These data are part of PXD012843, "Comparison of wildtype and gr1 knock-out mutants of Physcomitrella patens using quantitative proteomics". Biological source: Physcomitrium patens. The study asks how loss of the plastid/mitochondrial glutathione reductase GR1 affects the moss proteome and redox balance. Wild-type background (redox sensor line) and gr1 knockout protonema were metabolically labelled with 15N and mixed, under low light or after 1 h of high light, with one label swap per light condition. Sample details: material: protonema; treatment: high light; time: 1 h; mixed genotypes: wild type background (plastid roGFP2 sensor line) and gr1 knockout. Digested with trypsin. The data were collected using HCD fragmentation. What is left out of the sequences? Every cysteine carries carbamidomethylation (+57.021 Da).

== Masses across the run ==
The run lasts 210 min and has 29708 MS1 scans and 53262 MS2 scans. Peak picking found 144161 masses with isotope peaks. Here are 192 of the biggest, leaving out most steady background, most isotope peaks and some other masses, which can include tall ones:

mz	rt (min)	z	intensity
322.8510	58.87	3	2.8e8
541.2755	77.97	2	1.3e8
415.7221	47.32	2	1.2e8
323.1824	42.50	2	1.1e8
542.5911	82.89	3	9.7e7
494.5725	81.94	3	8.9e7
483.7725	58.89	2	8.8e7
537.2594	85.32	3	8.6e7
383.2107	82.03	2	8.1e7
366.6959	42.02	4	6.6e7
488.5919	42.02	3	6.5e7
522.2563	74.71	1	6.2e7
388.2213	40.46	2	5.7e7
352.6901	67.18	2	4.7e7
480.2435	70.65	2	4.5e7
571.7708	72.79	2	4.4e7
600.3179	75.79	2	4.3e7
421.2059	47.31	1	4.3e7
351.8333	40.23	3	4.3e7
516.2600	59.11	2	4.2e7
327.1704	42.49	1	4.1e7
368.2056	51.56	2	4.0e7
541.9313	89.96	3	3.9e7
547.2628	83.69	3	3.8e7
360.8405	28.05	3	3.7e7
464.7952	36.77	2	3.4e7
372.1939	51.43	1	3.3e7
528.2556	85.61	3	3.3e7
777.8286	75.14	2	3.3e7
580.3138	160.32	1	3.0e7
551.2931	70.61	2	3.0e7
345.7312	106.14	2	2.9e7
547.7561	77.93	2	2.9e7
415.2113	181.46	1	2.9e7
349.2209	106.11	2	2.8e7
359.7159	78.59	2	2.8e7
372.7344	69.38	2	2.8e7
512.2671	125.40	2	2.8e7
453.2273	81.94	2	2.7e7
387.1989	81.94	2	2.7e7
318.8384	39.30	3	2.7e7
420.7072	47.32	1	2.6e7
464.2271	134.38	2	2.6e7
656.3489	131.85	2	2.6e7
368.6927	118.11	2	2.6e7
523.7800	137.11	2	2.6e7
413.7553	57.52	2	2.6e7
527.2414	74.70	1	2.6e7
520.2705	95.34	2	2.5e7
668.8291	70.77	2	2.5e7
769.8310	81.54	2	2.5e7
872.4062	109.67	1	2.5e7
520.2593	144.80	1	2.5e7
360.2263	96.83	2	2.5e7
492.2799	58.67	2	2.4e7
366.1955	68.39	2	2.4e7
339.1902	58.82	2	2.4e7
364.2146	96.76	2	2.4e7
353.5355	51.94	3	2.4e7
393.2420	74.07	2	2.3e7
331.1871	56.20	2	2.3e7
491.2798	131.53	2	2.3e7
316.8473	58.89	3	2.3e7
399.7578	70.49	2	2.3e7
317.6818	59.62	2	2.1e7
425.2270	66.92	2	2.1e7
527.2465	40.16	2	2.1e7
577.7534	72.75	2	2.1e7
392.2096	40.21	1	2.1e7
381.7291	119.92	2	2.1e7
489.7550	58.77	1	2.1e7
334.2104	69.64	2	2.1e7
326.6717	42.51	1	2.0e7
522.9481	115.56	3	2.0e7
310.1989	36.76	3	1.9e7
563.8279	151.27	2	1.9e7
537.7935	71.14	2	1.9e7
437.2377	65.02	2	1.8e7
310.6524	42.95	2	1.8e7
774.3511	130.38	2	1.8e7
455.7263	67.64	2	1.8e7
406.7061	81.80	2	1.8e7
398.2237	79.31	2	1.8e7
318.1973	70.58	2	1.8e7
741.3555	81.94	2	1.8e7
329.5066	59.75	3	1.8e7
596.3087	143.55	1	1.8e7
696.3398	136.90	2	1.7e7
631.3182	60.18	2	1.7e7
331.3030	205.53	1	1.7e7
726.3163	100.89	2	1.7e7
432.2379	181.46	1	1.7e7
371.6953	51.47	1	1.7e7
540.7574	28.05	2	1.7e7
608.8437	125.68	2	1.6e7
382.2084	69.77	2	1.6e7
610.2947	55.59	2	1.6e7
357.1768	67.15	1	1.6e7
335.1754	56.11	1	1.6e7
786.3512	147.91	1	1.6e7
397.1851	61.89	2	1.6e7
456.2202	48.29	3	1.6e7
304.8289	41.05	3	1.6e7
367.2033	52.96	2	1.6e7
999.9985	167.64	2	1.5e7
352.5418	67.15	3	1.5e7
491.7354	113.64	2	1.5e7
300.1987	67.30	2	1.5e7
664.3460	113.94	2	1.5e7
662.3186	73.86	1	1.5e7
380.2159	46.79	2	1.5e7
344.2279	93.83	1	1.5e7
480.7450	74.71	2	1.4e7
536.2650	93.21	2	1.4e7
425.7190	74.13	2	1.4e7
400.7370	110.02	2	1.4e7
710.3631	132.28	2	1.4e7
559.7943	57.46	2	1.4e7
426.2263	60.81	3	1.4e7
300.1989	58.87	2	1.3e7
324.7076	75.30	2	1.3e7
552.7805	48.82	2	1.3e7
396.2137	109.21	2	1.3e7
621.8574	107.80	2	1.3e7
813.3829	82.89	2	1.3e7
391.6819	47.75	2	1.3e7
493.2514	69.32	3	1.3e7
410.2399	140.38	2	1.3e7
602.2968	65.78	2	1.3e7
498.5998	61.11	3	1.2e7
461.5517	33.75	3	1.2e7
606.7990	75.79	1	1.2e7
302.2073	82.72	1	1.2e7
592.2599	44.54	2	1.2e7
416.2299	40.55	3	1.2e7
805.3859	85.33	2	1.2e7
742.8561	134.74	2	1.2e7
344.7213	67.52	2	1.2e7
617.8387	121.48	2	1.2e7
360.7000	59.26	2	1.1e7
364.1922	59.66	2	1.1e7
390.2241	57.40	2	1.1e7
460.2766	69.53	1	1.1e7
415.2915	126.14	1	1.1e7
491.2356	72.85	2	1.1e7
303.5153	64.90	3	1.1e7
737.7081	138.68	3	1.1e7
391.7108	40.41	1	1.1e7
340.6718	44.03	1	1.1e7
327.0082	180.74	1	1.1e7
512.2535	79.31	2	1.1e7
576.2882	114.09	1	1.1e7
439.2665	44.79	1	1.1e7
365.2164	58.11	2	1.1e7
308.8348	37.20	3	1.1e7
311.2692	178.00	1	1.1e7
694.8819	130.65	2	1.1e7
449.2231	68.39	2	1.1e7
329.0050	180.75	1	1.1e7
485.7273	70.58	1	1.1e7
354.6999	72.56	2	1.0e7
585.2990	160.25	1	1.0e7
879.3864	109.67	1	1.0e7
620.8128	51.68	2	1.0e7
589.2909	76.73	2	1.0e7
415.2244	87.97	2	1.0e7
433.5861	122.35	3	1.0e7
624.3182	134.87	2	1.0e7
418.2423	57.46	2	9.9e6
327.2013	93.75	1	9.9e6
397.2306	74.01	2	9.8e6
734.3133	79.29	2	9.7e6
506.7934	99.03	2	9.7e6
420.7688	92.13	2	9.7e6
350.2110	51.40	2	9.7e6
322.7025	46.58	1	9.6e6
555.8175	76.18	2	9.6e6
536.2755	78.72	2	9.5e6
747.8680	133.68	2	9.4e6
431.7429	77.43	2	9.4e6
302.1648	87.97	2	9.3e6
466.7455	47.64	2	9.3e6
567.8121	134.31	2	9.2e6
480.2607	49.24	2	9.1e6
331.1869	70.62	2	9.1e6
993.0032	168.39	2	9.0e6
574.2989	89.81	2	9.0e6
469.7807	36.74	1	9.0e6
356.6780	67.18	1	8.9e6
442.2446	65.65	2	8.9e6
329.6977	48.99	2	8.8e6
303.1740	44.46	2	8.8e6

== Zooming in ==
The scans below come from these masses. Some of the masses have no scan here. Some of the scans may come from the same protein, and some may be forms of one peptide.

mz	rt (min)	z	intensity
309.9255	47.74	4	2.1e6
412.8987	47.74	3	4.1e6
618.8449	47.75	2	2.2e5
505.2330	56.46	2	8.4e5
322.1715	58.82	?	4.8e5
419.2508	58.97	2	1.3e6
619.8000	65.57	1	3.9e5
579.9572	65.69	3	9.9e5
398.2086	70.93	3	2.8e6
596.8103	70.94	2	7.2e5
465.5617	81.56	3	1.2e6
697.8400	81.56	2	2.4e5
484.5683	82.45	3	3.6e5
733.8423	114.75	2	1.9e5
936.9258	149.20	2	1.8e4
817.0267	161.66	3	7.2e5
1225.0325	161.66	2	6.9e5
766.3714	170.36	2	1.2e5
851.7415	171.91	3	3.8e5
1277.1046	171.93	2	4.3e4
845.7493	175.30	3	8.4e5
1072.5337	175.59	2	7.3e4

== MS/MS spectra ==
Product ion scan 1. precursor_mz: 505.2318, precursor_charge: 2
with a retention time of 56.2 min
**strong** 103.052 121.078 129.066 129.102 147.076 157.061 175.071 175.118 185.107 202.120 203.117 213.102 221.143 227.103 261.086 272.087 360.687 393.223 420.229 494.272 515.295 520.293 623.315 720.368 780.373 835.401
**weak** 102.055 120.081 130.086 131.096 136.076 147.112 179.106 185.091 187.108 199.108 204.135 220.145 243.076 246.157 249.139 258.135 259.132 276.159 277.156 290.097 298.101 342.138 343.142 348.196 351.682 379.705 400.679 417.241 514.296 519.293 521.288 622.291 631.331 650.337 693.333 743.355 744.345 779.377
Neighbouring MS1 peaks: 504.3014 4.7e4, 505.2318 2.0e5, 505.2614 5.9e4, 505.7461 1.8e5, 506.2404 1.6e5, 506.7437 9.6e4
Sequences that fit:
1. SSDPETFAR (confident)
Identified fragments:
ion	m/z
Imm-E	102.055
Imm-F	120.081
a2	147.076
b2-18	157.061
b2	175.071
y1	175.118
int PE-28	199.108
int PE	227.103
y2	246.157
b3-18	272.087
b3	290.097
y6-18^2+	351.682
y6^2+	360.687
y3	393.223
y4	494.272
y5	623.315
y6	720.368
y7	835.401

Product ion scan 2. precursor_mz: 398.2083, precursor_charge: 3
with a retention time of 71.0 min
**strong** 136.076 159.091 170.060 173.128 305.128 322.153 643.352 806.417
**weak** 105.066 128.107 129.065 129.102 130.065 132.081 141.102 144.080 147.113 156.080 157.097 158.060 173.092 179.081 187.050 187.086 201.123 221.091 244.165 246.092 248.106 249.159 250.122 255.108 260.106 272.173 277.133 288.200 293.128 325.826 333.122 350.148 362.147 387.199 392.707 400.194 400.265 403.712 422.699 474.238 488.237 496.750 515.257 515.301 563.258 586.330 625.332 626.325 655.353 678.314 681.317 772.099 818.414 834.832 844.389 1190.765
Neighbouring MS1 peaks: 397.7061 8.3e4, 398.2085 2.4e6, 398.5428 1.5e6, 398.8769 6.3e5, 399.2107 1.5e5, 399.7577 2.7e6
Sequences that fit:
1. SIWYGADRPK (confident)
Identified fragments:
ion	m/z
int GA	129.065
y1-18	129.102
Imm-Y	136.076
y1	147.113
Imm-W	159.091
a2	173.128
b2	201.123
int YG	221.091
y2	244.165
int WY-28	322.153
int WY	350.148
b3	387.199
int GADR	400.194
y3	400.265
y7^2+	403.712
y8-17^2+	488.237
y8^2+	496.750
y5	586.330
y6-17	626.325
y6	643.352
y7	806.417

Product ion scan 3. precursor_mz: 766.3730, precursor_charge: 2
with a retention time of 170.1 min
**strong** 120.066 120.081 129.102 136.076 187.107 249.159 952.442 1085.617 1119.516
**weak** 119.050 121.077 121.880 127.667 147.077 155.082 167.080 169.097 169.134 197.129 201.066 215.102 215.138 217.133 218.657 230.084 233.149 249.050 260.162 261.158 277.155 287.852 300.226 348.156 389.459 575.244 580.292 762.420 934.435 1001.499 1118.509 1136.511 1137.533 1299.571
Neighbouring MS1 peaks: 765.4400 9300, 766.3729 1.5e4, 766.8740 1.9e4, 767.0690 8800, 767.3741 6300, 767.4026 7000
Sequences that fit:
1. YLGPFSGETPSYLT (leaning)
Identified fragments:
ion	m/z
y1	120.066
Imm-F	120.081
Imm-Y	136.076
int GP	155.082
y2-18	215.138
y2	233.149
a2	249.159
b2	277.155
int PSY	348.156
y5	580.292
b9-18	934.435
b9	952.442
b11-18	1118.509
b11-18 isotope	1119.516
b11	1136.511
b12	1299.571

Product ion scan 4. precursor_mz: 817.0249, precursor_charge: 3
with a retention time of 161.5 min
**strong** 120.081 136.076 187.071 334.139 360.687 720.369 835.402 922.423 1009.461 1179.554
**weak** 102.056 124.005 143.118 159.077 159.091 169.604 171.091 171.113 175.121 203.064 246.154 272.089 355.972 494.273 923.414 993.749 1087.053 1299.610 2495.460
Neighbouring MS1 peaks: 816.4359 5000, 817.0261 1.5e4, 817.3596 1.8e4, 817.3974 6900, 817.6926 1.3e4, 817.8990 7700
Against scan 1, this peptide measures about 1439.60 Da heavier. Recurring here: that scan's y1, y2, y4, y6, y6^2+ and y7.
Sequences that fit:
1. GEFAGDYGWDTAGLSSDPETFAR (fairly confident)
Identified fragments:
ion	m/z
Imm-E	102.056
Imm-F	120.081
Imm-Y	136.076
int GL-28	143.118
a2	159.077
Imm-W	159.091
int GL	171.113
y1	175.121
b2	187.071
int SD	203.064
y2	246.154
b3	334.139
y6^2+	360.687
y4	494.273
y6	720.369
y7	835.402
y8	922.423
y9	1009.461
y11	1179.554

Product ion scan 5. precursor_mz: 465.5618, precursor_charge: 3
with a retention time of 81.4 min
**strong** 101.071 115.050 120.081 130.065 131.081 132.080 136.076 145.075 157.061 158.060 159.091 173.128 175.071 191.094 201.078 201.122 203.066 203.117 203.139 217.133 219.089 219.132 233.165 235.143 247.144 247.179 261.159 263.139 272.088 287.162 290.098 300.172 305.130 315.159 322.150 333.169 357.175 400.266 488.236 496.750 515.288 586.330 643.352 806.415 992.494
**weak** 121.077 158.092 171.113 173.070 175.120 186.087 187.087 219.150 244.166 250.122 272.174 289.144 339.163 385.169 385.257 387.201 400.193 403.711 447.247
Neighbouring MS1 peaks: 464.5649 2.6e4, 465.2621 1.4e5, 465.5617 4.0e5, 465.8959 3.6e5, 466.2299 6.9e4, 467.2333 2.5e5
Relative to scan 2, the neutral mass is about 202.06 Da heavier. The peaks in common include that scan's y2, y3, y5, y6, y7, y7^2+ and y8^2+.
Sequences that fit:
1. SDSIWYGADRPK (confident)
Identified fragments:
ion	m/z
Imm-Y	136.076
Imm-W	159.091
int SI-28	173.128
a2	175.071
int SI	201.122
b2	203.066
y2	244.166
b3-18	272.088
int IW-28	272.174
b3	290.098
int IW	300.172
b4-18	385.169
int SIW	387.201
int GADR	400.193
y3	400.266
y7^2+	403.711
y8-17^2+	488.236
y8^2+	496.750
y4	515.288
y5	586.330
y6	643.352
y7	806.415
y8	992.494

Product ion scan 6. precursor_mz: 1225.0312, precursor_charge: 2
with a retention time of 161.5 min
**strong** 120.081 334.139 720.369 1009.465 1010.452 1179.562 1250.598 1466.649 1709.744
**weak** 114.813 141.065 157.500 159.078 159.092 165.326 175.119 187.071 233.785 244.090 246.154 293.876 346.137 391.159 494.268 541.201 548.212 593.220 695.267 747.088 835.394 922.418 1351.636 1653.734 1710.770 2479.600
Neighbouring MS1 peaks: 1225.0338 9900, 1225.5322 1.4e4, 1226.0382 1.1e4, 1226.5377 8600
Same neutral mass as scan 4, at another charge and at about the same time. Shared peaks include scan 4's y1, y2, y4, y6, y7, y8, y9 and y11.
Sequences that fit:
1. GEFAGDYGWDTAGLSSDPETFAR (confident)
Identified fragments:
ion	m/z
Imm-F	120.081
a2	159.078
Imm-W	159.092
y1	175.119
b2	187.071
int AGD	244.090
y2	246.154
b3	334.139
int FAGD	391.159
y4	494.268
y6	720.369
y7	835.394
y8	922.418
y9	1009.465
y11	1179.562
y12	1250.598
y13	1351.636
y14	1466.649
y16	1709.744

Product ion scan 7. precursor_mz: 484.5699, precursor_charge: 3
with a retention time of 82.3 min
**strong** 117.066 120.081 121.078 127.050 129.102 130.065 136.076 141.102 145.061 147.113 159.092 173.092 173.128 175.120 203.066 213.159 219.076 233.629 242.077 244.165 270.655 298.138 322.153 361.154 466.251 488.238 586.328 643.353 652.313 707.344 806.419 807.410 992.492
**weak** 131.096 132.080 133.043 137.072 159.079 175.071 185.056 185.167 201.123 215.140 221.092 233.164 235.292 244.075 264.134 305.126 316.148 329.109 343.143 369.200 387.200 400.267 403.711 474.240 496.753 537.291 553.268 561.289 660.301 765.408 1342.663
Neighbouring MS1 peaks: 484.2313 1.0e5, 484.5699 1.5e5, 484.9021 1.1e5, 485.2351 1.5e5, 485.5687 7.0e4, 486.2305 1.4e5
Compared with scan 5, the neutral mass is about 57.02 Da heavier. The peaks in common include scan 5's y2, y3, y5, y6, y7, y7^2+, y8 and y8^2+.
Sequences that fit:
1. GSDSIWYGADRPK (confident)
Identified fragments:
ion	m/z
a2	117.066
b2-18	127.050
y1-18	129.102
Imm-Y	136.076
b2	145.061
y1	147.113
Imm-W	159.092
int SI-28	173.128
int SD-28	175.071
int SD-18	185.056
int SI	201.123
int SD	203.066
int YG	221.092
b3-18	242.077
y2	244.165
int DSI-18	298.138
int DSI	316.148
b4-18	329.109
int SIW	387.200
y3	400.267
y7^2+	403.711
y8-17^2+	488.238
y8^2+	496.753
y5	586.328
y6	643.353
y7	806.419
y8	992.492

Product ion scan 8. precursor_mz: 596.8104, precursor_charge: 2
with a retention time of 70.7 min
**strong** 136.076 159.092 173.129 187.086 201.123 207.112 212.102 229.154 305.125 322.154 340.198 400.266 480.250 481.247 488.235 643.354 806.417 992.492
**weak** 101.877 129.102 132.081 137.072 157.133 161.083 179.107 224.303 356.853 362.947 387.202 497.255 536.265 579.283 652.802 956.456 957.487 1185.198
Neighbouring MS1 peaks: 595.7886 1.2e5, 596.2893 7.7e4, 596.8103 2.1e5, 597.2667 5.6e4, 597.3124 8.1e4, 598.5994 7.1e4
The same neutral mass as scan 2, at another charge and at about the same time. The peaks in common include scan 2's b2, b3, y3, y6 and y7.
Sequences that fit:
1. SIWYGADRPK (leaning)
Identified fragments:
ion	m/z
y1-18	129.102
Imm-Y	136.076
Imm-W	159.092
a2	173.129
b2	201.123
b3	387.202
y3	400.266
y8-17^2+	488.235
y6	643.354
y7	806.417
y8	992.492

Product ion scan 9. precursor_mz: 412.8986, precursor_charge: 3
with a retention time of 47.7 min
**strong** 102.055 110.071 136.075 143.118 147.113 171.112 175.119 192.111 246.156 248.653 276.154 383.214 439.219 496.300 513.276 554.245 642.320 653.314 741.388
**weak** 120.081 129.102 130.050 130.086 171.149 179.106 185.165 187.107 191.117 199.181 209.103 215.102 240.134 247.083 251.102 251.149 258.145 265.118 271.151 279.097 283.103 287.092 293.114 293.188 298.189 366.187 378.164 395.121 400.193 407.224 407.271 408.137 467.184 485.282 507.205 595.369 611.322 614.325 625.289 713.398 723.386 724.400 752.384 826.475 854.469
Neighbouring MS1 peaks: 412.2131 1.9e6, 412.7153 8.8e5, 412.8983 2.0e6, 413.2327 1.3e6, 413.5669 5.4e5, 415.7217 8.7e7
Sequences that fit:
1. NRELEVIHAR (confident)
Identified fragments:
ion	m/z
Imm-E	102.055
Imm-H	110.071
y1	175.119
y3^2+	192.111
int HA	209.103
y2	246.156
y4^2+	248.653
int IH	251.149
b2	271.151
y5^2+	298.189
y3-17	366.187
y3	383.214
b3	400.193
precursor-17^3+	407.224
a4	485.282
y4	496.300
b4	513.276
y5	595.369
a5	614.325
b5-17	625.289
b5	642.320
a6	713.398
b6	741.388
a7	826.475
b7	854.469

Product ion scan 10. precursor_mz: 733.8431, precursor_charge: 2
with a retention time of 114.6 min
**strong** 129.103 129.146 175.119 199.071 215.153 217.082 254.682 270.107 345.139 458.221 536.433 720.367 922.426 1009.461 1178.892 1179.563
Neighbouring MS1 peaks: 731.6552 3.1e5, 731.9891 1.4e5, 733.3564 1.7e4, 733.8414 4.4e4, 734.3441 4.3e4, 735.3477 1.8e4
Compared with scan 6, the neutral mass is about 982.38 Da lighter. The peaks in common include scan 6's y1, y6, y8, y9 and y11.
Sequences that fit:
1. DTAGLSSDPETFAR (confident)
Identified fragments:
ion	m/z
y1	175.119
b2-18	199.071
b2	217.082
b3-18	270.107
b4	345.139
b5	458.221
y6	720.367
y8	922.426
y9	1009.461
y11	1179.563

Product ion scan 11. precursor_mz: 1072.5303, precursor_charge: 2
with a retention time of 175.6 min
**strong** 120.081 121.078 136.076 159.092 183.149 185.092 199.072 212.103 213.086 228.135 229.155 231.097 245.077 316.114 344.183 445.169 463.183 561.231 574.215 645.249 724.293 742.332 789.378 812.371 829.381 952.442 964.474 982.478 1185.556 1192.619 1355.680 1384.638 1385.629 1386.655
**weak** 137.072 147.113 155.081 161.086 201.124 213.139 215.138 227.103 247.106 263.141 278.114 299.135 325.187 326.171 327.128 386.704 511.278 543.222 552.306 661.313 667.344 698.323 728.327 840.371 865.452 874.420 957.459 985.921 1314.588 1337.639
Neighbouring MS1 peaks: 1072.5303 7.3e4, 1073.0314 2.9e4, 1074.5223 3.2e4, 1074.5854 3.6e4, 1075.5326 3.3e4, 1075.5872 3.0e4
Sequences that fit:
1. VAGGPLGDVTDPIYPGGSFDPL (fairly confident)
Identified fragments:
ion	m/z
Imm-F	120.081
Imm-Y	136.076
int GGP	212.103
b3	228.135
y2	229.155
int PGGS	299.135
int GGPL	325.187
y3-18	326.171
y3	344.183
b7	552.306
int PGGSFD	561.231
b8	667.344
y8	789.378
y9	952.442
b11-18	964.474
b11	982.478
b13	1192.619
b14	1355.680

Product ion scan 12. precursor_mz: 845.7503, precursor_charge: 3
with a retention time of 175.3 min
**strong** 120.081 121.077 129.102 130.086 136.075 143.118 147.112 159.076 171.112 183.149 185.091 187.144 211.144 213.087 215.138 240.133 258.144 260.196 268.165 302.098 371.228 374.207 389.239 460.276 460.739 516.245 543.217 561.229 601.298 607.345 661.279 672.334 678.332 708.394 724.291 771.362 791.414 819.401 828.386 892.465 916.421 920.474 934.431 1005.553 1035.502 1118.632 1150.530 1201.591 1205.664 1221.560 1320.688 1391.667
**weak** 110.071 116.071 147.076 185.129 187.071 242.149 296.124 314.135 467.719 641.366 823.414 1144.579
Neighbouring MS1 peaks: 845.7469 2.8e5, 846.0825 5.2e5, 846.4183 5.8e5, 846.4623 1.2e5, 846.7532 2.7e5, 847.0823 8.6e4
Sequences that fit:
1. PIYPGGSFDPLGLADDPDTFAELK (confident)
Identified fragments:
ion	m/z
Imm-F	120.081
y1-18	129.102
y1-17	130.086
Imm-Y	136.075
int LG-28	143.118
y1	147.112
int AD-28	159.076
int LG	171.112
a2	183.149
int DP-28	185.091
int LA	185.129
int AD	187.071
b2	211.144
int DP	213.087
int GLA	242.149
y2	260.196
int PLG	268.165
int PDT-18	296.124
int ADD	302.098
int PDT	314.135
y3-18	371.228
b3	374.207
y3	389.239
y4	460.276
y8^2+	460.739
int PGGSFD	561.229
y5	607.345
int PDTFAE	661.279
b7	672.334
y6	708.394
b8	819.401
y7	823.414
b9-18	916.421
y8	920.474
b9	934.431
y9	1035.502
y10	1150.530
b12	1201.591
y11	1221.560
y13	1391.667

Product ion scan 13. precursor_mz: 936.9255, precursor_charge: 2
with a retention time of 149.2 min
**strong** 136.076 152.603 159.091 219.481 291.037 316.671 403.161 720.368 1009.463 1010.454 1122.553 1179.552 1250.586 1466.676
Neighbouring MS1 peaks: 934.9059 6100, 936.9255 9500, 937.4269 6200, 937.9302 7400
Compared with scan 10, the neutral mass is about 406.16 Da heavier. Recurring here: that scan's y6, y9 and y11.
Sequences that fit:
1. YGWDTAGLSSDPETFAR (fairly confident)
Identified fragments:
ion	m/z
Imm-Y	136.076
Imm-W	159.091
int WDT	403.161
y6	720.368
y9	1009.463
y10	1122.553
y11	1179.552
y12	1250.586
y14	1466.676

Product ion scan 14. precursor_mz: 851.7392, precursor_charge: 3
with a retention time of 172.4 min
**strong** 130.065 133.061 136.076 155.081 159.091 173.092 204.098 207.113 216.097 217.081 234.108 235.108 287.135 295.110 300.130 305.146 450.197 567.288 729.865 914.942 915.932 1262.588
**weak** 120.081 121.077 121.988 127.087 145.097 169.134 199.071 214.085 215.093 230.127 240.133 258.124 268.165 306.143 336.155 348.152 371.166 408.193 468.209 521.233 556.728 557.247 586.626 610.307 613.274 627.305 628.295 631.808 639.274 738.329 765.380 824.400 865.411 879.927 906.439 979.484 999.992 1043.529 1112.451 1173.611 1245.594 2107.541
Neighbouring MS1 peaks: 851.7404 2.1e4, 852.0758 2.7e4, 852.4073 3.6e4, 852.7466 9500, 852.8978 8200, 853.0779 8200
Sequences that fit:
1. GPLENLSDHLADPVANNAWAYATN (fairly confident)
Identified fragments:
ion	m/z
a2	127.087
y1	133.061
Imm-Y	136.076
int AT-28	145.097
b2	155.081
Imm-W	159.091
int AT	173.092
int AY-28	207.113
y2-18	216.097
y2-17	217.081
int AW-28	230.127
y2	234.108
int AY	235.108
int AW	258.124
b3	268.165
y3-18	287.135
int ANN	300.130
y3	305.146
int AYA	306.143
int YAT	336.155
int ANNA	371.166
y4-18	450.197
y4	468.209
y5-18	521.233
int PVANNA	567.288
b12^2+	631.808
b14^2+	729.865
b15^2+	765.380
b18-17^2+	906.439
b18^2+	914.942

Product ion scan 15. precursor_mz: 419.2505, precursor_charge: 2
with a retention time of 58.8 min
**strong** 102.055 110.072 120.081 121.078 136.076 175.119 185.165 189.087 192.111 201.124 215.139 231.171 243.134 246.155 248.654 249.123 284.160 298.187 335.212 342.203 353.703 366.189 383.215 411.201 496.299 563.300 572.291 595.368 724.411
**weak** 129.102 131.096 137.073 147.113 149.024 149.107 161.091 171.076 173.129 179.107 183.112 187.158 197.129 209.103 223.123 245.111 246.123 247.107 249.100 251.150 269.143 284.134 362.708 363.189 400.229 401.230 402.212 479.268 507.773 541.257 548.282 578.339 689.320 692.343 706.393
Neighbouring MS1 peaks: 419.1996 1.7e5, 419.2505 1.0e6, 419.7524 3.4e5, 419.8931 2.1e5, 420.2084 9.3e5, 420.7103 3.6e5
Against scan 9, this peptide measures about 399.19 Da lighter. Shared peaks include scan 9's y1, y2, y3, y4, y4^2+, y5 and y5^2+. Moved by the same mass: that scan's b5 to 243.134 (b2 here), b6 to 342.203 (b3 here).
Sequences that fit:
1. LEVIHAR (confident)
Identified fragments:
ion	m/z
Imm-E	102.055
Imm-H	110.072
y1	175.119
int HA	209.103
a2	215.139
b2	243.134
y2	246.155
y4^2+	248.654
int IH	251.150
y5^2+	298.187
b3	342.203
y6-18^2+	353.703
y6^2+	362.708
y3-17	366.189
y3	383.215
y4-17	479.268
y4	496.299
y5-17	578.339
y5	595.368
y6-18	706.393
y6	724.411

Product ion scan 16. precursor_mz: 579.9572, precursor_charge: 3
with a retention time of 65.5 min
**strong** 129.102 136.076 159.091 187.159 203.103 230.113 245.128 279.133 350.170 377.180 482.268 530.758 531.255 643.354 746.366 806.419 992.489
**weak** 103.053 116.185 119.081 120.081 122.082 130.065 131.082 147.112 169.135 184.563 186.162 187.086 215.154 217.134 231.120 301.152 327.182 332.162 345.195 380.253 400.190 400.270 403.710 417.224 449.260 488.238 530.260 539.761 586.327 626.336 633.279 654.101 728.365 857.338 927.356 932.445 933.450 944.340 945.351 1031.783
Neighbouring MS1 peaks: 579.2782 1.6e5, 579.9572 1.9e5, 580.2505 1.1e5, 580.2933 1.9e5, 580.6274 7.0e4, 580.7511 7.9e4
Compared with scan 7, the neutral mass is about 286.16 Da heavier. Recurring here: scan 7's y1, y3, y5, y6, y7, y7^2+ and y8.
Sequences that fit:
1. KSAGSDSIWYGADRPK (fairly confident)
Identified fragments:
ion	m/z
y1-18	129.102
Imm-Y	136.076
y1	147.112
Imm-W	159.091
int GADR	400.190
y3	400.270
y7^2+	403.710
y8-17^2+	488.238
y5	586.327
y6-17	626.336
b7	633.279
y6	643.354
b8-18	728.365
b8	746.366
y7	806.419
b9	932.445
y8	992.489

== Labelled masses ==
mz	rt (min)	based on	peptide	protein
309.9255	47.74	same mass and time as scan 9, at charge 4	NRELEVIHAR	PHYPADRAFT_124625
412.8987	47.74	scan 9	NRELEVIHAR	PHYPADRAFT_124625
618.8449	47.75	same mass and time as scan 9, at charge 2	NRELEVIHAR	PHYPADRAFT_124625
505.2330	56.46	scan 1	SSDPETFAR	PHYPADRAFT_124625
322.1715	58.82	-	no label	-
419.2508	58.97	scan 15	LEVIHAR	PHYPADRAFT_124625
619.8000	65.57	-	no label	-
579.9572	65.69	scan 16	KSAGSDSIWYGADRPK	PHYPADRAFT_124625
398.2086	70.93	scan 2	SIWYGADRPK	PHYPADRAFT_124625
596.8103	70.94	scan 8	SIWYGADRPK (uncertain)	PHYPADRAFT_124625, if the peptide is right
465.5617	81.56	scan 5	SDSIWYGADRPK	PHYPADRAFT_124625
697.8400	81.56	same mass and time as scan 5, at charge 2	SDSIWYGADRPK	PHYPADRAFT_124625
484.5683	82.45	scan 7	GSDSIWYGADRPK	PHYPADRAFT_124625
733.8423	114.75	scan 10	DTAGLSSDPETFAR	PHYPADRAFT_124625
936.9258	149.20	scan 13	YGWDTAGLSSDPETFAR	PHYPADRAFT_124625
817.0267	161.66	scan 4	GEFAGDYGWDTAGLSSDPETFAR	PHYPADRAFT_124625
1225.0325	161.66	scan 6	GEFAGDYGWDTAGLSSDPETFAR	PHYPADRAFT_124625
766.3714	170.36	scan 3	YLGPFSGETPSYLT (uncertain)	a variant or close relative of PHYPADRAFT_124625, if the peptide is right
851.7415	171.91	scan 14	GPLENLSDHLADPVANNAWAYATN	a variant or close relative of PHYPADRAFT_124625
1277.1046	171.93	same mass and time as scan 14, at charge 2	GPLENLSDHLADPVANNAWAYATN	a variant or close relative of PHYPADRAFT_124625
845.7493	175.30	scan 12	PIYPGGSFDPLGLADDPDTFAELK	PHYPADRAFT_124625
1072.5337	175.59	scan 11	VAGGPLGDVTDPIYPGGSFDPL	a variant or close relative of PHYPADRAFT_124625

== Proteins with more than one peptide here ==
- Scans 1, 2, 4, 5, 6, 7, 9, 10, 11, 12, 13, 14, 15 and 16: 13 peptides of Chlorophyll a-b binding protein, chloroplastic (PHYPADRAFT_124625, P20866) or of its close relatives. Scans 3 and 8 may belong here too.